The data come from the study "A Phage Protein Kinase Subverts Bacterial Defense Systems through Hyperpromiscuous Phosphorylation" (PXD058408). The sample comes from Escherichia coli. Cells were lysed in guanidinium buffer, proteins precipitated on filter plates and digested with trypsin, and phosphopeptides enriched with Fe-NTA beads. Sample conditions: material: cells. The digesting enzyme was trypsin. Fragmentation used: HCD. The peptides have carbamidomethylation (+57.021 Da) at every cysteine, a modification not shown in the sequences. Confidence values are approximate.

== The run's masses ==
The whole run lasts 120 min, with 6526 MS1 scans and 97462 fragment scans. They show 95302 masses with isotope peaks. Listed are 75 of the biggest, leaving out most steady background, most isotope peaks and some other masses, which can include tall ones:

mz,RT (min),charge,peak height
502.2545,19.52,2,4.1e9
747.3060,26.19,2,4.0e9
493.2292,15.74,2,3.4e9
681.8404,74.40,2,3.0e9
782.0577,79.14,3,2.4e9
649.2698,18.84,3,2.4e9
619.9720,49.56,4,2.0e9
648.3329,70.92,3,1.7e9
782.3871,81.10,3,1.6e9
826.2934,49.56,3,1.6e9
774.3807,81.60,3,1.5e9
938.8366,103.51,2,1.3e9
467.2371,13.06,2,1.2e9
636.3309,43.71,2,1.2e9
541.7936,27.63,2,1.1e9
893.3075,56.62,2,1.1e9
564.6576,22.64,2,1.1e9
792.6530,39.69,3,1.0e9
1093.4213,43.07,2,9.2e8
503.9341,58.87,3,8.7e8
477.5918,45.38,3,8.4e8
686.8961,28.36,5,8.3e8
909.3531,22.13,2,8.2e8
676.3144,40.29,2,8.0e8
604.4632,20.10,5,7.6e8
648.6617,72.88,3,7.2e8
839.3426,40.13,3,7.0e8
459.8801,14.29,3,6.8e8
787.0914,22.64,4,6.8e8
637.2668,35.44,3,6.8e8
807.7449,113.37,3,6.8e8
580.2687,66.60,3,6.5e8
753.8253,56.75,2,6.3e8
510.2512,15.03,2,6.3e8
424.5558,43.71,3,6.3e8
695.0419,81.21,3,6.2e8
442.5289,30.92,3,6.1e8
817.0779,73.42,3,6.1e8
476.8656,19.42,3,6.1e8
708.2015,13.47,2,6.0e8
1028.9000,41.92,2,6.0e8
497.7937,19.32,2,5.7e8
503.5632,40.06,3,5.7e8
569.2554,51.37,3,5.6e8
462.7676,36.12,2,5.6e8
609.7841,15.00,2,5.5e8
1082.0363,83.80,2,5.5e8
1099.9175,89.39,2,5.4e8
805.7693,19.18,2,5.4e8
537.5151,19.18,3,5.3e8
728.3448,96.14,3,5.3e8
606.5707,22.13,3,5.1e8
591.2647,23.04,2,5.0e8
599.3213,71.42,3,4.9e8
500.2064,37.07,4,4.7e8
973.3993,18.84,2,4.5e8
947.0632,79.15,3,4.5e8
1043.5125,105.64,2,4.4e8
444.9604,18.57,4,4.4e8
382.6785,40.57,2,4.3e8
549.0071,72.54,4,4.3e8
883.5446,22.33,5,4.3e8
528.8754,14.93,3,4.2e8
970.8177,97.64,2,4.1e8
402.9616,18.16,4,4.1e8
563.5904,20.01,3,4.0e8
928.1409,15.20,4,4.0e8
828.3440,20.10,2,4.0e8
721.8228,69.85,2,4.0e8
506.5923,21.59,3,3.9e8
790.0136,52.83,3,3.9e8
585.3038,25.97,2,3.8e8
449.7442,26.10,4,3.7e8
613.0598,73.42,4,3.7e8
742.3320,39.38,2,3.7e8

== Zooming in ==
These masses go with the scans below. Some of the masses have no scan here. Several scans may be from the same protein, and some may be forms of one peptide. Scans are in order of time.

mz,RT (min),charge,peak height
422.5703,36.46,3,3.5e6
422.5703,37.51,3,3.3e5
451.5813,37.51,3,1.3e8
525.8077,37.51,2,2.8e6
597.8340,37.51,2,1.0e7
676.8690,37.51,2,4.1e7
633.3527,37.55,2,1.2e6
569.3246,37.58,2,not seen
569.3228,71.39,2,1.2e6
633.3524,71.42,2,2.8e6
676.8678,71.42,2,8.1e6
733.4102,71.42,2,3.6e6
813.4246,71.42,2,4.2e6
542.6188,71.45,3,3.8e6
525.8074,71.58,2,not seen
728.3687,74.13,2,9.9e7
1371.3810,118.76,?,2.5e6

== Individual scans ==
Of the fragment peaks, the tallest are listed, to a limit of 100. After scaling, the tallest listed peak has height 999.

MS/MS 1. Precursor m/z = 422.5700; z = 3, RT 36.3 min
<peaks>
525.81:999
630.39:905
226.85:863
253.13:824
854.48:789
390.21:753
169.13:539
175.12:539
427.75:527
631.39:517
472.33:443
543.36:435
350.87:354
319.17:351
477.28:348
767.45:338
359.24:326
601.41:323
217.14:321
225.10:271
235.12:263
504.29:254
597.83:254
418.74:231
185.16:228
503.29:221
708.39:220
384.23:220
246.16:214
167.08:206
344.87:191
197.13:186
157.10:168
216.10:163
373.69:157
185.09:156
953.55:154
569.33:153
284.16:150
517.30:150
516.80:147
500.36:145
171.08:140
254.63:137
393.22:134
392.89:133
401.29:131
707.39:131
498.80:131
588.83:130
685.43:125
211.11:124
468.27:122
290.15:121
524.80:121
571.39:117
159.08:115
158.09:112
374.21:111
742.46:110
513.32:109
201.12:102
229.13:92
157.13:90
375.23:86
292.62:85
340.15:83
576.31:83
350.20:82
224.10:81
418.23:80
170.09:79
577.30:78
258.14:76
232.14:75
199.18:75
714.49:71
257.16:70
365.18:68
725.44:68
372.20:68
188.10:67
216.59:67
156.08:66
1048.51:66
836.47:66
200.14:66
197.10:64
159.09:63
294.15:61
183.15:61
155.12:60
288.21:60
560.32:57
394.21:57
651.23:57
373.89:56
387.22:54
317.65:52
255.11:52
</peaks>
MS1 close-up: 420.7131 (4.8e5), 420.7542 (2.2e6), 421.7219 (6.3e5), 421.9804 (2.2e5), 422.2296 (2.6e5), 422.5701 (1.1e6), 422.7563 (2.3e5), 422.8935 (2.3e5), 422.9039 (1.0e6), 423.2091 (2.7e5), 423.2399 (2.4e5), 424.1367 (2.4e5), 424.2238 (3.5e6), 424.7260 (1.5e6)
Peptide: AGSPVSHSALIAR
Confidence: 0.99
Protein: PEP-dependent dihydroxyacetone kinase, phosphoryl donor subunit DhaM (dhaM, P37349)
Marked peaks:
158.09 → y1-17
175.12 → y1
188.10 → a3
216.10 → b3
229.13 → y2-17
246.16 → y2
284.16 → int. SPV
350.87 → y10^3
359.24 → y3
375.23 → y7-18^2
384.23 → y7^2
418.74 → y8-18^2
427.75 → y8^2
468.27 → y9-18^2
472.33 → y4
477.28 → y9^2
516.80 → y10-18^2
517.30 → y10-18^2+i
525.81 → y10^2
543.36 → y5
560.32 → y11-18^2
569.33 → y11^2
588.83 → y12-18^2
597.83 → y12^2
630.39 → y6
767.45 → y7
836.47 → y8-18
854.48 → y8
953.55 → y9

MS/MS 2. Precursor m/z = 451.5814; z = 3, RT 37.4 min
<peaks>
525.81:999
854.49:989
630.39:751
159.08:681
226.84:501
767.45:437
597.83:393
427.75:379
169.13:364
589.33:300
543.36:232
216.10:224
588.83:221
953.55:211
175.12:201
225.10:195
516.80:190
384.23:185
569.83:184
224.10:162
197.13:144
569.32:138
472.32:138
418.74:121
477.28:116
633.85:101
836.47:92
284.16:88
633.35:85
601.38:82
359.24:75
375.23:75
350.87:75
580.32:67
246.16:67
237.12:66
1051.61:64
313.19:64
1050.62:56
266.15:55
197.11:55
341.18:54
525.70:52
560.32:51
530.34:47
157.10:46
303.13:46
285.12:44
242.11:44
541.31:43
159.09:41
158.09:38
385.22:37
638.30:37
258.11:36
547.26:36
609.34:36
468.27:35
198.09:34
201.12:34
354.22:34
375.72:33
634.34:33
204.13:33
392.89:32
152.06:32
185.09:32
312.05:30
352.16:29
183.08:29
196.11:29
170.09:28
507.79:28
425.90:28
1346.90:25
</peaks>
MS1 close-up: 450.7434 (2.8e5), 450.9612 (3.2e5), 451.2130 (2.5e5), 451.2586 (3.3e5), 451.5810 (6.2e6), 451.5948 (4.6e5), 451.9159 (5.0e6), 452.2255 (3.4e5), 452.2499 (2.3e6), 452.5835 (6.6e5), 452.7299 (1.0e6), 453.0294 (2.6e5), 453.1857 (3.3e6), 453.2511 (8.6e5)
Against scan 1, this peptide measures about 87.03 Da heavier. Shared peaks include that scan's y7^2, y8, y8^2, y9, y9^2, y10^2, y11^2 and y12^2. Shifted by that mass: scan 1's b3 to 303.13 (b4 here).
Peptide: SAGSPVSHSALIAR
Confidence: 0.99
Protein: PEP-dependent dihydroxyacetone kinase, phosphoryl donor subunit DhaM (dhaM, P37349)
Marked peaks:
157.10 → int. SP-28
158.09 → y1-17
159.08 → b2
169.13 → int. PV-28
175.12 → y1
185.09 → int. SP
197.11 → int. SH-28
197.13 → int. PV
198.09 → b3-18
216.10 → b3
224.10 → int. GSP-18
225.10 → int. SH
242.11 → int. GSP
246.16 → y2
266.15 → int. SPV-18
284.16 → int. SPV
285.12 → b4-18
303.13 → b4
341.18 → int. GSPV
359.24 → y3
375.23 → y7-18^2
375.72 → y7-17^2
384.23 → y7^2
418.74 → y8-18^2
427.75 → y8^2
468.27 → y9-18^2
472.32 → y4
477.28 → y9^2
516.80 → y10-18^2
525.81 → y10^2
543.36 → y5
560.32 → y11-18^2
569.32 → y11^2
569.83 → y11^2+i
588.83 → y12-18^2
589.33 → y12-18^2+i
597.83 → y12^2
630.39 → y6
633.35 → y13^2
633.85 → y13^2+i
767.45 → y7
836.47 → y8-18
854.49 → y8
953.55 → y9
1050.62 → y10

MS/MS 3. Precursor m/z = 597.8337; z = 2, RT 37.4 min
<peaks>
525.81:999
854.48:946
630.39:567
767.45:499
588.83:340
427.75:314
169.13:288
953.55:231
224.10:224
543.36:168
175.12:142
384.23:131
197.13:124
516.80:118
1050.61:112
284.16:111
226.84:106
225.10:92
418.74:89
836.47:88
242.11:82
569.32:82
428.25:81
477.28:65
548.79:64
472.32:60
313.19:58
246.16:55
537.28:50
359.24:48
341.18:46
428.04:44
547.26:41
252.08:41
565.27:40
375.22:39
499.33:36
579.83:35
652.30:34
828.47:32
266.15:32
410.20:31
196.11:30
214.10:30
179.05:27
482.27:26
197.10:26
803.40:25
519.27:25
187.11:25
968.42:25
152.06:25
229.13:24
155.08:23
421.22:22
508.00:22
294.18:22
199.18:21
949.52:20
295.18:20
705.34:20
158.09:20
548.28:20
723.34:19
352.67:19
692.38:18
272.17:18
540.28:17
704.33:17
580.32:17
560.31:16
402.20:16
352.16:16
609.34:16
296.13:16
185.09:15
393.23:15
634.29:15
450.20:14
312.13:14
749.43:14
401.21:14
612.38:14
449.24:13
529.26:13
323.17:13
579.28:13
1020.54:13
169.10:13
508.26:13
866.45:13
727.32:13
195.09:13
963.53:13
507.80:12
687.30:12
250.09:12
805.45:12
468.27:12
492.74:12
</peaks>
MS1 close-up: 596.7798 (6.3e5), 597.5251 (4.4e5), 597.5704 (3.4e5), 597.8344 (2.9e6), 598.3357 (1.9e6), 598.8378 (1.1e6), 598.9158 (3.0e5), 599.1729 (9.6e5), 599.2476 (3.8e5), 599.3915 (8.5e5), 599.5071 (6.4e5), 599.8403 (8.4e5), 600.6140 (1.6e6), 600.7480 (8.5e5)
Against scan 1, this peptide measures about 71.04 Da lighter. The peaks in common include that scan's y7, y7^2, y8, y8^2, y9, y9^2, y10^2 and y11^2.
Peptide: GSPVSHSALIAR
Confidence: 0.99
Protein: PEP-dependent dihydroxyacetone kinase, phosphoryl donor subunit DhaM (dhaM, P37349)
Marked peaks:
158.09 → y1-17
169.10 → int. VS-18
169.13 → int. PV-28
175.12 → y1
185.09 → int. SP
187.11 → int. VS
197.10 → int. SH-28
197.13 → int. PV
224.10 → b3-18
225.10 → int. SH
229.13 → y2-17
242.11 → b3
246.16 → y2
266.15 → int. SPV-18
284.16 → int. SPV
312.13 → int. SHS
313.19 → a4
323.17 → b4-18
341.18 → b4
359.24 → y3
375.22 → y7-18^2
384.23 → y7^2
410.20 → b5-18
418.74 → y8-18^2
421.22 → int. PVSH
427.75 → y8^2
468.27 → y9-18^2
472.32 → y4
477.28 → y9^2
516.80 → y10-18^2
525.81 → y10^2
537.28 → a6
543.36 → y5
547.26 → b6-18
560.31 → y11-18^2
565.27 → b6
569.32 → y11^2
588.83 → precursor-18^2
612.38 → y6-18
630.39 → y6
634.29 → b7-18
652.30 → b7
705.34 → b8-18
723.34 → b8
767.45 → y7
836.47 → y8-18
854.48 → y8
949.52 → b10
953.55 → y9
1020.54 → b11
1050.61 → y10

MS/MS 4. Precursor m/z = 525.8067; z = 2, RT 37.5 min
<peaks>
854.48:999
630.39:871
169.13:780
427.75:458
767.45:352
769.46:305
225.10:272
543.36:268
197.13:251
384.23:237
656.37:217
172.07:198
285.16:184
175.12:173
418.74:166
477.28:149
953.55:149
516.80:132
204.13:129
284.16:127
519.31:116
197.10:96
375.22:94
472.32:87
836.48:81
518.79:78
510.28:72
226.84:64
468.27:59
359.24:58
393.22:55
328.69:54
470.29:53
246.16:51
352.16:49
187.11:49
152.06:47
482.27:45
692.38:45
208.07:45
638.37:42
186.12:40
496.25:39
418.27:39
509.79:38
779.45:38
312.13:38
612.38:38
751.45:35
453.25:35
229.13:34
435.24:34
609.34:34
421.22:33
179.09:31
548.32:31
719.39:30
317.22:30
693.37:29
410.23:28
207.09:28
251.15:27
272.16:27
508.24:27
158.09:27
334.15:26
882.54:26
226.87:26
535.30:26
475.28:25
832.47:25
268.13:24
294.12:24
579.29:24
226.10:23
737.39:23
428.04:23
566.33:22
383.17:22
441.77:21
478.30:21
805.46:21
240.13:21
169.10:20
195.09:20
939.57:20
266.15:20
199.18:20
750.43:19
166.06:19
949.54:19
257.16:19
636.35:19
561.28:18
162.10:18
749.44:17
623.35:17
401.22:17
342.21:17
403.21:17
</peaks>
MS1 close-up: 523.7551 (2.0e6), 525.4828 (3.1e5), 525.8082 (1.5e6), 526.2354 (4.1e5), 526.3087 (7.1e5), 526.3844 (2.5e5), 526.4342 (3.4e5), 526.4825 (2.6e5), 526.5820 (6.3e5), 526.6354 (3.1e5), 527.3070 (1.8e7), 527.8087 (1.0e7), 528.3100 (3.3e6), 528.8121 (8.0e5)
Compared with scan 3, this peptide measures about 144.05 Da lighter. The two peak together, so the shorter may have broken off the longer in the ion source. The peaks in common include that scan's y5, y6, y7, y7^2, y8, y8^2, y9 and y9^2. Moved by the same mass: that scan's b4 to 197.13 (b2 here), b6 to 421.22 (b4 here), b8 to 579.29 (b6 here), b10 to 805.46 (b8 here).
Peptide: PVSHSALIAR
Confidence: 0.99
Protein: PEP-dependent dihydroxyacetone kinase, phosphoryl donor subunit DhaM (dhaM, P37349)
Marked peaks:
158.09 → y1-17
169.10 → int. VS-18
169.13 → a2
175.12 → y1
187.11 → int. VS
197.10 → int. SH-28
197.13 → b2
207.09 → int. SH-18
225.10 → int. SH
229.13 → y2-17
246.16 → y2
266.15 → b3-18
272.16 → int. SAL
284.16 → b3
294.12 → int. SHS-18
312.13 → int. SHS
342.21 → y3-17
359.24 → y3
375.22 → y7-18^2
383.17 → int. SHSA
384.23 → y7^2
393.22 → a4
403.21 → b4-18
418.74 → y8-18^2
421.22 → b4
427.75 → y8^2
468.27 → y9-18^2
472.32 → y4
477.28 → y9^2
516.80 → precursor-18^2
543.36 → y5
561.28 → b6-18
579.29 → b6
612.38 → y6-18
630.39 → y6
692.38 → b7
749.44 → y7-18
767.45 → y7
805.46 → b8
836.48 → y8-18
854.48 → y8
953.55 → y9

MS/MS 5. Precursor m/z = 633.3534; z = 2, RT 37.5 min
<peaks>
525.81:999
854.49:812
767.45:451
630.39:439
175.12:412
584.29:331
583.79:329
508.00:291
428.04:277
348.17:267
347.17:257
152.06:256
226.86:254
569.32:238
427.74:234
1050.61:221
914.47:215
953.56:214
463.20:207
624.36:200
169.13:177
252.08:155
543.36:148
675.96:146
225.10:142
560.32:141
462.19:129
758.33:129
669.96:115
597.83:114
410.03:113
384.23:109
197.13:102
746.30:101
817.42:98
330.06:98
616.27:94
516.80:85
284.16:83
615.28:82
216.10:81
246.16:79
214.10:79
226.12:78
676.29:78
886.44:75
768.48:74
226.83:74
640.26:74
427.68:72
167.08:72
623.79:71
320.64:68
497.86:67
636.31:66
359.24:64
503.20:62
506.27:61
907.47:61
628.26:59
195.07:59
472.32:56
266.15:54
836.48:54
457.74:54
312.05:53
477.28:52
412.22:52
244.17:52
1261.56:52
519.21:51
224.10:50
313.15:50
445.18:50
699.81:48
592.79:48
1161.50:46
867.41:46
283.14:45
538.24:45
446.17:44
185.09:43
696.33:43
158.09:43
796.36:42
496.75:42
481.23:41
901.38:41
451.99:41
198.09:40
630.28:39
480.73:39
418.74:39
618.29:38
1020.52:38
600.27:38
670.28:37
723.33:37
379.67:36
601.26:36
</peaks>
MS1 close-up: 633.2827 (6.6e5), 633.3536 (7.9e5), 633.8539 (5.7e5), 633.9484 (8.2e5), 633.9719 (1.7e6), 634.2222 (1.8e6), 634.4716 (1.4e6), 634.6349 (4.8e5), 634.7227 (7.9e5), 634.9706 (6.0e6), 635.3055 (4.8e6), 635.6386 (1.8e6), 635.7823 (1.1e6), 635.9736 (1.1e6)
The same neutral mass as scan 1, at another charge. The peaks in common include scan 1's y7^2, y8, y8^2, y9, y9^2, y10^2, y11^2 and y12^2.
Peptide: AGSPVSHSALIAR
Confidence: 0.99
Protein: PEP-dependent dihydroxyacetone kinase, phosphoryl donor subunit DhaM (dhaM, P37349)
Marked peaks:
158.09 → y1-17
167.08 → int. SP-18
169.13 → int. PV-28
175.12 → y1
185.09 → int. SP
197.13 → int. PV
198.09 → b3-18
216.10 → b3
225.10 → int. SH
246.16 → y2
266.15 → int. SPV-18
284.16 → int. SPV
313.15 → b4
359.24 → y3
384.23 → y7^2
412.22 → b5
418.74 → y8-18^2
427.74 → y8^2
472.32 → y4
477.28 → y9^2
481.23 → b6-18
516.80 → y10-18^2
525.81 → y10^2
543.36 → y5
560.32 → y11-18^2
569.32 → y11^2
597.83 → y12^2
618.29 → b7-18
624.36 → precursor-18^2
630.39 → y6
636.31 → b7
767.45 → y7
836.48 → y8-18
854.49 → y8
907.47 → b10
953.56 → y9
1050.61 → y10

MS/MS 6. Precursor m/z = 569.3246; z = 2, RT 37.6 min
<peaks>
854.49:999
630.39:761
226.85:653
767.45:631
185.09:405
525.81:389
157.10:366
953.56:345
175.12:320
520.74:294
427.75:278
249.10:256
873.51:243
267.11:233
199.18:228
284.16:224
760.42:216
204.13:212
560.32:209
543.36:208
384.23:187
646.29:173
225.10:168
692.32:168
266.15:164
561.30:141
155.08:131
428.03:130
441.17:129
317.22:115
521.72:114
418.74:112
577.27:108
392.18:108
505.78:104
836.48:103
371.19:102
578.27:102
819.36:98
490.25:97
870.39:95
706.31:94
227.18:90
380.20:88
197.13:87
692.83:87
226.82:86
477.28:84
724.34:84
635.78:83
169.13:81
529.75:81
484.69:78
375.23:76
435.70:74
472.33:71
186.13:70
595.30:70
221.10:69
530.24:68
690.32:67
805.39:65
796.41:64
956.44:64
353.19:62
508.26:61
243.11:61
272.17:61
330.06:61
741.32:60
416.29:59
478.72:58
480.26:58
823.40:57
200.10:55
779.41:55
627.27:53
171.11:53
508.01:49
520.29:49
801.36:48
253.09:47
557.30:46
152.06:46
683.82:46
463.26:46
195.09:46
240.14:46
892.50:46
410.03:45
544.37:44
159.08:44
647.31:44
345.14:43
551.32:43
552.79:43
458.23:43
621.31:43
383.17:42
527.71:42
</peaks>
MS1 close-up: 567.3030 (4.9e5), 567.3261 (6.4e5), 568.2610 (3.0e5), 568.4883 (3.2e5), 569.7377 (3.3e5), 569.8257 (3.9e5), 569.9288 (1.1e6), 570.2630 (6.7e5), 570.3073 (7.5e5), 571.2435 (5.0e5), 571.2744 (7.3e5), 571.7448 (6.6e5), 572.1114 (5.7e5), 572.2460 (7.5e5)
Against scan 3, this peptide measures about 57.02 Da lighter. Shared peaks include that scan's y6, y7, y7^2, y8, y8^2, y9, y9^2 and y10^2. Shifted by that mass: scan 3's b3 to 185.09 (b2 here), b4 to 284.16 (b3 here), b6 to 508.26 (b5 here), b10 to 892.50 (b9 here).
Peptide: SPVSHSALIAR
Confidence: 0.99
Protein: PEP-dependent dihydroxyacetone kinase, phosphoryl donor subunit DhaM (dhaM, P37349)
Marked peaks:
157.10 → a2
159.08 → int. SA
169.13 → int. PV-28
175.12 → y1
185.09 → b2
197.13 → int. PV
199.18 → int. LI-28
225.10 → int. SH
227.18 → int. LI
266.15 → b3-18
284.16 → b3
353.19 → b4-18
371.19 → b4
375.23 → y7-18^2
383.17 → int. SHSA
384.23 → y7^2
418.74 → y8-18^2
427.75 → y8^2
472.33 → y4
477.28 → y9^2
480.26 → a5
490.25 → b5-18
508.26 → b5
525.81 → y10^2
543.36 → y5
560.32 → precursor-18^2
577.27 → b6-18
630.39 → y6
767.45 → y7
779.41 → b8
836.48 → y8-18
854.49 → y8
892.50 → b9
953.56 → y9

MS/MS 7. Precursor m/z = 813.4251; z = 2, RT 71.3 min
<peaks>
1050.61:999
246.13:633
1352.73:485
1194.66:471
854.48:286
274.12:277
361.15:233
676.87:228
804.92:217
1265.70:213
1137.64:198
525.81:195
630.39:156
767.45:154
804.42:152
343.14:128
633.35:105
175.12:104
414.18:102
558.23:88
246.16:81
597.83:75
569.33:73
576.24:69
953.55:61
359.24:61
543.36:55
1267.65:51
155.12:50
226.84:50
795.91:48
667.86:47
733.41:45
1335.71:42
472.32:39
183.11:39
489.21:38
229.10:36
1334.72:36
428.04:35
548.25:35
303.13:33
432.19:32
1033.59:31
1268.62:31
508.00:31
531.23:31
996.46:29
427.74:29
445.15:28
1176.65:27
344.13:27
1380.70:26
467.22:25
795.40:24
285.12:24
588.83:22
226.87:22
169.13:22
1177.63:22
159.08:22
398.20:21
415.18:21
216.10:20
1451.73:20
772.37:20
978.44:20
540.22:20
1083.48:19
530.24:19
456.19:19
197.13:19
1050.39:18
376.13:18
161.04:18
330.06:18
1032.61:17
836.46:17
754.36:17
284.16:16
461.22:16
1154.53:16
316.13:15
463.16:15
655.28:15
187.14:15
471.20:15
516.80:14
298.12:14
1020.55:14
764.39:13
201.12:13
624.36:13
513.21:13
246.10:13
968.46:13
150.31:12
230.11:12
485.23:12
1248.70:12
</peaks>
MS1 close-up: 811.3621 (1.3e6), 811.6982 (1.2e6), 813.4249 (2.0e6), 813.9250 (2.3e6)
Relative to scan 2, this peptide measures about 273.11 Da heavier. Recurring here: that scan's y8, y8^2, y9, y10, y10^2, y11^2, y12^2 and y13^2. Moved by the same mass: scan 2's b2 to 432.19 (b4 here), b3 to 489.21 (b5 here), b4 to 576.24 (b6 here).
Peptide: CLSAGSPVSHSALIAR
Confidence: 0.99
Protein: PEP-dependent dihydroxyacetone kinase, phosphoryl donor subunit DhaM (dhaM, P37349)
Marked peaks:
159.08 → int. SA
169.13 → int. PV-28
175.12 → y1
183.11 → int. LS-18
197.13 → int. PV
201.12 → int. LS
216.10 → int. SAG
246.13 → a2
246.16 → y2
274.12 → b2
284.16 → int. SPV
303.13 → int. SAGS
343.14 → b3-18
359.24 → y3
361.15 → b3
414.18 → b4-18
427.74 → y8^2
432.19 → b4
461.22 → a5
472.32 → y4
489.21 → b5
516.80 → y10-18^2
525.81 → y10^2
543.36 → y5
548.25 → a6
558.23 → b6-18
569.33 → y11^2
576.24 → b6
588.83 → y12-18^2
597.83 → y12^2
630.39 → y6
633.35 → y13^2
667.86 → y14-18^2
676.87 → y14^2
733.41 → y15^2
754.36 → b8-18
767.45 → y7
772.37 → b8
804.42 → precursor-18^2
804.92 → precursor-17^2
854.48 → y8
953.55 → y9
968.46 → a10
978.44 → b10-18
996.46 → b10
1033.59 → y10-17
1050.61 → y10
1083.48 → b11
1137.64 → y11
1154.53 → b12
1176.65 → y12-18
1177.63 → y12-17
1194.66 → y12
1265.70 → y13
1334.72 → y14-18
1335.71 → y14-17
1352.73 → y14
1380.70 → b14
1451.73 → b15

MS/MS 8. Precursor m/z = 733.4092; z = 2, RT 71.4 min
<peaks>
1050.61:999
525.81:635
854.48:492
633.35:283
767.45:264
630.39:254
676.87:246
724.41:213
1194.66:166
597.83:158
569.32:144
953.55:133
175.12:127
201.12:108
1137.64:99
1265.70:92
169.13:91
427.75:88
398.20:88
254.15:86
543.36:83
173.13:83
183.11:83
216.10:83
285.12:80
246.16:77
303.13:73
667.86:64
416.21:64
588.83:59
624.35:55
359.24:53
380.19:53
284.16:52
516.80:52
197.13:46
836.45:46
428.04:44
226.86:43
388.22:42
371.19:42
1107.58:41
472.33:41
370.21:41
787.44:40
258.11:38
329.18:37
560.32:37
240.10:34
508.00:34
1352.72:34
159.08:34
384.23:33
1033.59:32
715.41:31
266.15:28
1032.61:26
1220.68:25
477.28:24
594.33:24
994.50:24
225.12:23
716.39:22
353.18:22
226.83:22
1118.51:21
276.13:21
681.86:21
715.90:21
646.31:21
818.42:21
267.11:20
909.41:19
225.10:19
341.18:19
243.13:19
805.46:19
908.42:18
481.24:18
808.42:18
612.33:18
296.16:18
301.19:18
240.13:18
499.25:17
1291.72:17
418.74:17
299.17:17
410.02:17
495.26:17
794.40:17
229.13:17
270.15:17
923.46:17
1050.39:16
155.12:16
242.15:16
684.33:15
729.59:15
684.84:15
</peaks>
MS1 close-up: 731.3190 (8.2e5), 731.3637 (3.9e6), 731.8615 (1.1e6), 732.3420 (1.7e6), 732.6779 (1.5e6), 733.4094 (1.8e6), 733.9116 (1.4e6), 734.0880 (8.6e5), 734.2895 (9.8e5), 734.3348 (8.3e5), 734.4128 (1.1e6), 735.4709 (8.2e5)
Against scan 2, this peptide measures about 113.08 Da heavier. The peaks in common include that scan's y8^2, y9, y9^2, y10, y10^2, y11^2, y12^2 and y13^2. Shifted by that mass: scan 2's b3 to 329.18 (b4 here), b4 to 416.21 (b5 here).
Peptide: LSAGSPVSHSALIAR
Confidence: 0.99
Protein: PEP-dependent dihydroxyacetone kinase, phosphoryl donor subunit DhaM (dhaM, P37349)
Marked peaks:
159.08 → int. SA
169.13 → int. PV-28
173.13 → a2
175.12 → y1
183.11 → b2-18
197.13 → int. PV
201.12 → b2
216.10 → int. SAG
225.10 → int. SH
229.13 → y2-17
246.16 → y2
254.15 → b3-18
266.15 → int. SPV-18
284.16 → int. SPV
301.19 → a4
303.13 → int. SAGS
329.18 → b4
341.18 → int. GSPV
359.24 → y3
371.19 → int. SPVS
384.23 → y7^2
388.22 → a5
398.20 → b5-18
416.21 → b5
418.74 → y8-18^2
427.75 → y8^2
472.33 → y4
477.28 → y9^2
495.26 → b6-18
516.80 → y10-18^2
525.81 → y10^2
543.36 → y5
560.32 → y11-18^2
569.32 → y11^2
588.83 → y12-18^2
594.33 → b7-18
597.83 → y12^2
612.33 → b7
624.35 → y13-18^2
630.39 → y6
633.35 → y13^2
667.86 → y14-18^2
676.87 → y14^2
724.41 → precursor-18^2
767.45 → y7
854.48 → y8
923.46 → b10
953.55 → y9
994.50 → b11
1033.59 → y10-17
1050.61 → y10
1107.58 → b12
1137.64 → y11
1194.66 → y12
1265.70 → y13
1352.72 → y14

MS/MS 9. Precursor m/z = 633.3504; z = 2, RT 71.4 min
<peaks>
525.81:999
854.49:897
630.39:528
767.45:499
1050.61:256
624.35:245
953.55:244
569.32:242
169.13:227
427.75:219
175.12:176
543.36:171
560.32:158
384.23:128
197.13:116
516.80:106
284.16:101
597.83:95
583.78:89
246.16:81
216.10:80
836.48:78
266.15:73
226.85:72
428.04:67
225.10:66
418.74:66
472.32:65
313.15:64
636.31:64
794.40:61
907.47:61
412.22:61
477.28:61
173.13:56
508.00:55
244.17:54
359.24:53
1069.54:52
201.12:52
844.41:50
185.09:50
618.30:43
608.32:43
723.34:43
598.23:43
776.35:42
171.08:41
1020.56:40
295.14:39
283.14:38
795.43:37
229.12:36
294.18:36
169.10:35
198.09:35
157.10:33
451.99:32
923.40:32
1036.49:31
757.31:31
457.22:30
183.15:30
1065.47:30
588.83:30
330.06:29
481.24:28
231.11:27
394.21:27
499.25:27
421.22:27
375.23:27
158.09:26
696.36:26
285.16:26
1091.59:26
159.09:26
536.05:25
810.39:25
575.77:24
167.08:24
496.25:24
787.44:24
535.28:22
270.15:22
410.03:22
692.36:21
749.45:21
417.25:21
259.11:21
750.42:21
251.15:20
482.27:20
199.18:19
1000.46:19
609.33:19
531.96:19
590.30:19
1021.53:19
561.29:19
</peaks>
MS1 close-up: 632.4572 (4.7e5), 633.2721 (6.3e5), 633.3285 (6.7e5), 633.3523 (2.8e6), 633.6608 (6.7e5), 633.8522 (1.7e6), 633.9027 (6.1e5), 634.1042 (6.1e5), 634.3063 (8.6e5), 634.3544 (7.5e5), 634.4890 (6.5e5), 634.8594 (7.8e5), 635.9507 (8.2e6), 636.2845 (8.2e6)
The same neutral mass as scan 1, at another charge, but 35 min later. Recurring here: scan 1's y7^2, y8, y8^2, y9, y9^2, y10^2, y11^2 and y12^2.
Peptide: AGSPVSHSALIAR
Confidence: 0.99
Protein: PEP-dependent dihydroxyacetone kinase, phosphoryl donor subunit DhaM (dhaM, P37349)
Marked peaks:
157.10 → int. SP-28
158.09 → y1-17
167.08 → int. SP-18
169.13 → int. PV-28
175.12 → y1
185.09 → int. SP
197.13 → int. PV
198.09 → b3-18
216.10 → b3
225.10 → int. SH
246.16 → y2
266.15 → int. SPV-18
284.16 → int. SPV
295.14 → b4-18
313.15 → b4
359.24 → y3
375.23 → y7-18^2
384.23 → y7^2
394.21 → b5-18
412.22 → b5
418.74 → y8-18^2
421.22 → int. PVSH
427.75 → y8^2
472.32 → y4
477.28 → y9^2
481.24 → b6-18
499.25 → b6
516.80 → y10-18^2
525.81 → y10^2
543.36 → y5
560.32 → y11-18^2
569.32 → y11^2
588.83 → y12-18^2
597.83 → y12^2
608.32 → a7
618.30 → b7-18
624.35 → precursor-18^2
630.39 → y6
636.31 → b7
723.34 → b8
750.42 → y7-17
767.45 → y7
836.48 → y8-18
854.49 → y8
907.47 → b10
953.55 → y9
1050.61 → y10
1091.59 → b12

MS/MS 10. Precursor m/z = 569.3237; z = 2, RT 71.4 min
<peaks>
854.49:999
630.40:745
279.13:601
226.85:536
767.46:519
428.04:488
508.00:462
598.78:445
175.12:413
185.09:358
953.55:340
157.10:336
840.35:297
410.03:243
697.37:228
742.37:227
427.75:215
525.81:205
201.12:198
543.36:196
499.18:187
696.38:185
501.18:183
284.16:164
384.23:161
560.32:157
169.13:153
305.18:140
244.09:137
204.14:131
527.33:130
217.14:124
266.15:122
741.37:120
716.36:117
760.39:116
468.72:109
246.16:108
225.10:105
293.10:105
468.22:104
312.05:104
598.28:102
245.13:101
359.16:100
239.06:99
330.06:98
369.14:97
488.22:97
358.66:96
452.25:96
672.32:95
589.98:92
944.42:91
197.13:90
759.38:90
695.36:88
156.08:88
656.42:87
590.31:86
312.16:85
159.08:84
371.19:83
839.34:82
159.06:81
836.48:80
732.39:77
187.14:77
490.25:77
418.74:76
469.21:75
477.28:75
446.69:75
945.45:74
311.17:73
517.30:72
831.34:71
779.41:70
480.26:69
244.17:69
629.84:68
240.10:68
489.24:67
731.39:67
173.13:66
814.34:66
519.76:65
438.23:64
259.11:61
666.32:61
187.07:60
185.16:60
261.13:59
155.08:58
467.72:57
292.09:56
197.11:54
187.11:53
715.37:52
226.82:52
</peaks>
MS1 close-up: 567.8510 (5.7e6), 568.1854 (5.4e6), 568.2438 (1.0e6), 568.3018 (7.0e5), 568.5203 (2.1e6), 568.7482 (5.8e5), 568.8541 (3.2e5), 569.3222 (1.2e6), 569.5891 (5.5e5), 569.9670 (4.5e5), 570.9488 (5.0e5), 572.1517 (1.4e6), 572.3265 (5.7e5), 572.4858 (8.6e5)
Same precursor as scan 6, but 34 min later. Recurring here: that scan's y6, y7, y7^2, y8, y8^2, y9, y9^2 and y10^2.
Peptide: SPVSHSALIAR
Confidence: 0.99
Protein: PEP-dependent dihydroxyacetone kinase, phosphoryl donor subunit DhaM (dhaM, P37349)
Marked peaks:
157.10 → a2
175.12 → y1
185.09 → b2
246.16 → y2
266.15 → b3-18
284.16 → b3
371.19 → b4
384.23 → y7^2
418.74 → y8-18^2
427.75 → y8^2
477.28 → y9^2
490.25 → b5-18
525.81 → y10^2
543.36 → y5
560.32 → precursor-18^2
630.40 → y6
666.32 → b7
767.46 → y7
779.41 → b8
836.48 → y8-18
854.49 → y8
953.55 → y9

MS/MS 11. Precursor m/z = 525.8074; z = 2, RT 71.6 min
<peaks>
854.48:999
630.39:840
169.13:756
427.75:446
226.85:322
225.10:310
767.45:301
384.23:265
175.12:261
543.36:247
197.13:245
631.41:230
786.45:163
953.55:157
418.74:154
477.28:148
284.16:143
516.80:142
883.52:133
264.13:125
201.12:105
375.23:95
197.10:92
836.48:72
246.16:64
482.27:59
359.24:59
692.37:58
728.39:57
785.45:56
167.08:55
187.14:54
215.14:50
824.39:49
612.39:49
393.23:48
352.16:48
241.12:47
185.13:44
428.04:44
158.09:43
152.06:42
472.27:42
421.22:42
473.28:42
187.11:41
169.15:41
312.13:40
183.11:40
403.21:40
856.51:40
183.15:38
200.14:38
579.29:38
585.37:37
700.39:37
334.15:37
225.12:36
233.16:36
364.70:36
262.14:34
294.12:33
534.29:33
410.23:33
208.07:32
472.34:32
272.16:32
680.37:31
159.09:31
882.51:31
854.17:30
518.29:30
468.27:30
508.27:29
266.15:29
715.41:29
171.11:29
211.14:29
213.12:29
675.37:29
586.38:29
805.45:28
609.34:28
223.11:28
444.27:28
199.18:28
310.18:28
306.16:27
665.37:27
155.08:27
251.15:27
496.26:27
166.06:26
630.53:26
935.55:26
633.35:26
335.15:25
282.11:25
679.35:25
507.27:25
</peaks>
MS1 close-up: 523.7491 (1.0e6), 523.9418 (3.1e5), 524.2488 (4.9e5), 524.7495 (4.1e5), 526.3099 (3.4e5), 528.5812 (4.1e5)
The same precursor as scan 4, but 34 min later. The peaks in common include that scan's y5, y6, y7, y7^2, y8, y8^2, y9 and y9^2.
Peptide: PVSHSALIAR
Confidence: 0.99
Protein: PEP-dependent dihydroxyacetone kinase, phosphoryl donor subunit DhaM (dhaM, P37349)
Marked peaks:
158.09 → y1-17
169.13 → a2
175.12 → y1
185.13 → int. AL
187.11 → int. VS
197.10 → int. SH-28
197.13 → b2
225.10 → int. SH
246.16 → y2
266.15 → b3-18
272.16 → int. SAL
284.16 → b3
294.12 → int. SHS-18
312.13 → int. SHS
359.24 → y3
375.23 → y7-18^2
384.23 → y7^2
393.23 → a4
403.21 → b4-18
418.74 → y8-18^2
421.22 → b4
427.75 → y8^2
468.27 → y9-18^2
477.28 → y9^2
516.80 → precursor-18^2
543.36 → y5
579.29 → b6
612.39 → y6-18
630.39 → y6
692.37 → b7
767.45 → y7
805.45 → b8
836.48 → y8-18
854.48 → y8
935.55 → y9-18
953.55 → y9

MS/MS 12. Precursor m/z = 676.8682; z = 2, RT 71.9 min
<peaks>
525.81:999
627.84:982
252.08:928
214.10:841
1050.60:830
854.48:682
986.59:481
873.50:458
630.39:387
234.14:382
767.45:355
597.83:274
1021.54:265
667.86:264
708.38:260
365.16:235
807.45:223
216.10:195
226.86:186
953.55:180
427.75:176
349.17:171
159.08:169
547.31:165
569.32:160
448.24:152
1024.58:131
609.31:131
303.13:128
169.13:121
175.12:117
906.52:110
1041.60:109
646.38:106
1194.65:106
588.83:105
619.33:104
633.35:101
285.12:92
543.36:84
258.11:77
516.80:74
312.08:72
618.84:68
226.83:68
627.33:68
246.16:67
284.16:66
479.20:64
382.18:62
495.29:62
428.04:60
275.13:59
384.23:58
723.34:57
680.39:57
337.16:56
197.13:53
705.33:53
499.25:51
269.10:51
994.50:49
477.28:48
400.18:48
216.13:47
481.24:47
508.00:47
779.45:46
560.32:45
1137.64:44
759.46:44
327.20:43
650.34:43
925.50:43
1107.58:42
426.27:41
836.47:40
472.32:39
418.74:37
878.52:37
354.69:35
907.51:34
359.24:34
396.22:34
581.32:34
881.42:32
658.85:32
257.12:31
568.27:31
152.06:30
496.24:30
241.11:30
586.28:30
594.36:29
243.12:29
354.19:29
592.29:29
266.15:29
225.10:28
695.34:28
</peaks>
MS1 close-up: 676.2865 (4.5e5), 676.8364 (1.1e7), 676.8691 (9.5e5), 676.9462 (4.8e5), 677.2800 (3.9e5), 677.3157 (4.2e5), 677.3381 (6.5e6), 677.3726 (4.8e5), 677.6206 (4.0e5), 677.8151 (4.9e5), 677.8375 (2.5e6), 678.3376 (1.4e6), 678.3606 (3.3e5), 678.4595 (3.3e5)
The same neutral mass as scan 2, at another charge, but 35 min later. The peaks in common include scan 2's y8^2, y9, y9^2, y10, y10^2, y11^2, y12^2 and y13^2.
Peptide: SAGSPVSHSALIAR
Confidence: 0.99
Protein: PEP-dependent dihydroxyacetone kinase, phosphoryl donor subunit DhaM (dhaM, P37349)
Marked peaks:
159.08 → b2
169.13 → int. PV-28
175.12 → y1
197.13 → int. PV
216.10 → b3
225.10 → int. SH
246.16 → y2
266.15 → int. SPV-18
275.13 → a4
284.16 → int. SPV
285.12 → b4-18
303.13 → b4
359.24 → y3
382.18 → b5-18
384.23 → y7^2
400.18 → b5
418.74 → y8-18^2
427.75 → y8^2
472.32 → y4
477.28 → y9^2
481.24 → b6-18
499.25 → b6
516.80 → y10-18^2
525.81 → y10^2
543.36 → y5
560.32 → y11-18^2
568.27 → b7-18
569.32 → y11^2
586.28 → b7
588.83 → y12-18^2
597.83 → y12^2
630.39 → y6
633.35 → y13^2
667.86 → precursor-18^2
695.34 → a8
705.33 → b8-18
723.34 → b8
767.45 → y7
836.47 → y8-18
854.48 → y8
881.42 → b10
953.55 → y9
994.50 → b11
1050.60 → y10
1107.58 → b12
1137.64 → y11
1194.65 → y12

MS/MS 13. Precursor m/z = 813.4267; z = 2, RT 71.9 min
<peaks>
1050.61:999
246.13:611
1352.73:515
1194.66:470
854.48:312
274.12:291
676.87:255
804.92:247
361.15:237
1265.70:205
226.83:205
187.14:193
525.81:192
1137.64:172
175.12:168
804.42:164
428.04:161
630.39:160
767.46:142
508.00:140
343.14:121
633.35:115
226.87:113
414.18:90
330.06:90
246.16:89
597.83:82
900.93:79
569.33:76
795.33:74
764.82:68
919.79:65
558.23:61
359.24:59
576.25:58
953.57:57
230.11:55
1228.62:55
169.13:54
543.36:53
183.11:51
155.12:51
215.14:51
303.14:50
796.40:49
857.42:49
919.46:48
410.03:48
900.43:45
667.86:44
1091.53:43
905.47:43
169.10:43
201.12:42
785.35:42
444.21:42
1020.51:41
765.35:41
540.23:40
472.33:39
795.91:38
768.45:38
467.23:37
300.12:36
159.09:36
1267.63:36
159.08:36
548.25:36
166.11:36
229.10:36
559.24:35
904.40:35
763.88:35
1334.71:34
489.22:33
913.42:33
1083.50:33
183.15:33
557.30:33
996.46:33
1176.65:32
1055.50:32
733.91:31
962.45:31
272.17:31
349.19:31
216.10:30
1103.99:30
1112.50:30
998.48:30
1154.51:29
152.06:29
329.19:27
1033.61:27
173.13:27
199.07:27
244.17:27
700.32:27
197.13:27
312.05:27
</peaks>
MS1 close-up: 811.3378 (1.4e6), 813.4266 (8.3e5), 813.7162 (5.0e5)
Same precursor as scan 7. Shared peaks include that scan's y11, y11^2, y12, y12^2, y13, y13^2, y14 and y14^2.
Peptide: CLSAGSPVSHSALIAR
Confidence: 0.99
Protein: PEP-dependent dihydroxyacetone kinase, phosphoryl donor subunit DhaM (dhaM, P37349)
Marked peaks:
159.08 → int. SA
169.13 → int. PV-28
173.13 → int. LS-28
175.12 → y1
183.11 → int. LS-18
197.13 → int. PV
201.12 → int. LS
216.10 → int. SAG
246.13 → a2
246.16 → y2
274.12 → b2
343.14 → b3-18
359.24 → y3
361.15 → b3
414.18 → b4-18
472.33 → y4
489.22 → b5
525.81 → y10^2
543.36 → y5
548.25 → a6
569.33 → y11^2
576.25 → b6
597.83 → y12^2
630.39 → y6
633.35 → y13^2
667.86 → y14-18^2
676.87 → y14^2
767.46 → y7
804.42 → precursor-18^2
804.92 → precursor-17^2
854.48 → y8
996.46 → b10
1050.61 → y10
1055.50 → a11
1083.50 → b11
1137.64 → y11
1176.65 → y12-18
1194.66 → y12
1265.70 → y13
1334.71 → y14-18
1352.73 → y14

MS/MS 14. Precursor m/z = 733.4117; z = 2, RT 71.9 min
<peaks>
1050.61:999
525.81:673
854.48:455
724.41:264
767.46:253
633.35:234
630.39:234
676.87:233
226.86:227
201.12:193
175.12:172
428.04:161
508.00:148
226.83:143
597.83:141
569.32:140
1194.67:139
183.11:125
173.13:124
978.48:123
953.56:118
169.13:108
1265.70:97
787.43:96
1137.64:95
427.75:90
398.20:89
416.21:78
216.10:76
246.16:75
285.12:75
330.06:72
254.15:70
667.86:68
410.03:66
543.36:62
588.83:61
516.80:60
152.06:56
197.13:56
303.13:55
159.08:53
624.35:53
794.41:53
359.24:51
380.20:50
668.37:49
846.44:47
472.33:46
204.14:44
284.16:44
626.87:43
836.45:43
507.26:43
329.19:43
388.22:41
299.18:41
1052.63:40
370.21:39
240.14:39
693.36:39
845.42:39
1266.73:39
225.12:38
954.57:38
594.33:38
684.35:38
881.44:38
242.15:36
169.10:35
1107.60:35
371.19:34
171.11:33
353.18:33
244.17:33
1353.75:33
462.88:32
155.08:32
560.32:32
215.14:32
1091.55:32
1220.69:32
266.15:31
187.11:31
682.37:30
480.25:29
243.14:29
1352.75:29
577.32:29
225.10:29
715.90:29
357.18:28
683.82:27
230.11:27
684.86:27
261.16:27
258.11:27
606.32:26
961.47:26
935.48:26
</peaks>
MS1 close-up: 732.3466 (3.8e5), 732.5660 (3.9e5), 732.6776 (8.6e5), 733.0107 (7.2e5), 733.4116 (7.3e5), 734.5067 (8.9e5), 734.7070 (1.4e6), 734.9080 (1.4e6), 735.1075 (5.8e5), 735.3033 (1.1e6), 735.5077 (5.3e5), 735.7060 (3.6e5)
Same precursor as scan 8. Shared peaks include that scan's y10^2, y11, y11^2, y12, y12^2, y13, y13^2 and y14^2.
Peptide: LSAGSPVSHSALIAR
Confidence: 0.99
Protein: PEP-dependent dihydroxyacetone kinase, phosphoryl donor subunit DhaM (dhaM, P37349)
Marked peaks:
159.08 → int. SA
169.10 → int. VS-18
169.13 → int. PV-28
173.13 → a2
175.12 → y1
183.11 → b2-18
187.11 → int. VS
197.13 → int. PV
201.12 → b2
216.10 → int. SAG
225.10 → int. SH
244.17 → a3
246.16 → y2
254.15 → b3-18
266.15 → int. SPV-18
284.16 → int. SPV
329.19 → b4
359.24 → y3
371.19 → int. SPVS
388.22 → a5
398.20 → b5-18
416.21 → b5
427.75 → y8^2
472.33 → y4
516.80 → y10-18^2
525.81 → y10^2
543.36 → y5
560.32 → y11-18^2
569.32 → y11^2
588.83 → y12-18^2
594.33 → b7-18
597.83 → y12^2
624.35 → y13-18^2
630.39 → y6
633.35 → y13^2
667.86 → y14-18^2
676.87 → y14^2
724.41 → precursor-18^2
767.46 → y7
854.48 → y8
953.56 → y9
1050.61 → y10
1107.60 → b12
1137.64 → y11
1194.67 → y12
1265.70 → y13

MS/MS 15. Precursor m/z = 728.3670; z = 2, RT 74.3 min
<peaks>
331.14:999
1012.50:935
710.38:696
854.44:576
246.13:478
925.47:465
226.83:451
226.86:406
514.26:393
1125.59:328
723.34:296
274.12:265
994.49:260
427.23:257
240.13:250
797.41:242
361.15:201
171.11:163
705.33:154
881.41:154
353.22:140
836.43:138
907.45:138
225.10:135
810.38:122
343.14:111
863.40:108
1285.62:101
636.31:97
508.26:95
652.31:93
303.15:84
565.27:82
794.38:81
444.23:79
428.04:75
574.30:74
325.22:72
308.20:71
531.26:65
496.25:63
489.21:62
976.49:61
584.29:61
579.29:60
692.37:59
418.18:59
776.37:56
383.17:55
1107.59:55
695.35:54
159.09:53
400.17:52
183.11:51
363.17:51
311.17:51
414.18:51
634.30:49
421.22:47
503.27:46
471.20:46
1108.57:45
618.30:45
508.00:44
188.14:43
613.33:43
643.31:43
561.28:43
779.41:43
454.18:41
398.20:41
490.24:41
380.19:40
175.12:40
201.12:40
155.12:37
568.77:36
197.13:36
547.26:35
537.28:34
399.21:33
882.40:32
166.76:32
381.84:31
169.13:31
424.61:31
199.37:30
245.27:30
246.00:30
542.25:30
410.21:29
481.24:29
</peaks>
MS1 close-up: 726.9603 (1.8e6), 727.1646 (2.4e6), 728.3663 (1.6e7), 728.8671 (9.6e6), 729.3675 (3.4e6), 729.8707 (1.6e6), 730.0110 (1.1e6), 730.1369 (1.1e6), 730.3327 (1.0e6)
Peptide: GICLSAGSPVSHSAL
Confidence: 0.99
Protein: PEP-dependent dihydroxyacetone kinase, phosphoryl donor subunit DhaM (dhaM, P37349)
Marked peaks:
169.13 → int. PV-28
171.11 → b2
183.11 → int. LS-18
197.13 → int. PV
201.12 → int. LS
225.10 → int. SH
246.13 → int. IC-28
274.12 → int. IC
303.15 → a3
331.14 → b3
343.14 → int. CLS-18
361.15 → int. CLS
383.17 → int. SHSA
399.21 → y8^2
421.22 → int. PVSH
427.23 → y4
444.23 → b4
496.25 → y5-18
503.27 → a5
514.26 → y5
531.26 → b5
579.29 → int. PVSHSA
584.29 → b6-18
613.33 → y6
618.30 → b13-18^2
634.30 → y13-18^2
643.31 → y13^2
692.37 → y7-18
710.38 → y7
779.41 → y8-18
797.41 → y8
836.43 → y9-18
854.44 → y9
925.47 → y10
994.49 → y11-18
1012.50 → y11
1107.59 → y12-18
1125.59 → y12
1285.62 → y13

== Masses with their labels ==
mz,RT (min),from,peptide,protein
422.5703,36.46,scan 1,AGSPVSHSALIAR,dhaM
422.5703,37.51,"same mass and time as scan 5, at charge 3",AGSPVSHSALIAR,dhaM
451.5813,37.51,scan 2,SAGSPVSHSALIAR,dhaM
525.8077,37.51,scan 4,PVSHSALIAR,dhaM
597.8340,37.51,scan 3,GSPVSHSALIAR,dhaM
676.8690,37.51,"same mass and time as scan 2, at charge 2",SAGSPVSHSALIAR,dhaM
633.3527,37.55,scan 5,AGSPVSHSALIAR,dhaM
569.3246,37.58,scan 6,SPVSHSALIAR,dhaM
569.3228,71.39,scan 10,SPVSHSALIAR,dhaM
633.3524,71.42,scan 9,AGSPVSHSALIAR,dhaM
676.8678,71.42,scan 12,SAGSPVSHSALIAR,dhaM
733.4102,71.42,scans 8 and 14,LSAGSPVSHSALIAR,dhaM
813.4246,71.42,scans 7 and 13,CLSAGSPVSHSALIAR,dhaM
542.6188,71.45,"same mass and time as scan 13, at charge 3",CLSAGSPVSHSALIAR,dhaM
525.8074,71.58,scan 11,PVSHSALIAR,dhaM
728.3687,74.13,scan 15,GICLSAGSPVSHSAL,dhaM
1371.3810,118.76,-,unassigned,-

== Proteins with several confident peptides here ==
- Scans 1, 2, 3, 4, 5, 6, 7, 8, 9, 10, 11, 12, 13, 14 and 15: 8 peptides of PEP-dependent dihydroxyacetone kinase, phosphoryl donor subunit DhaM (dhaM, P37349). These scans cover residues 419-436 of its 472 residues.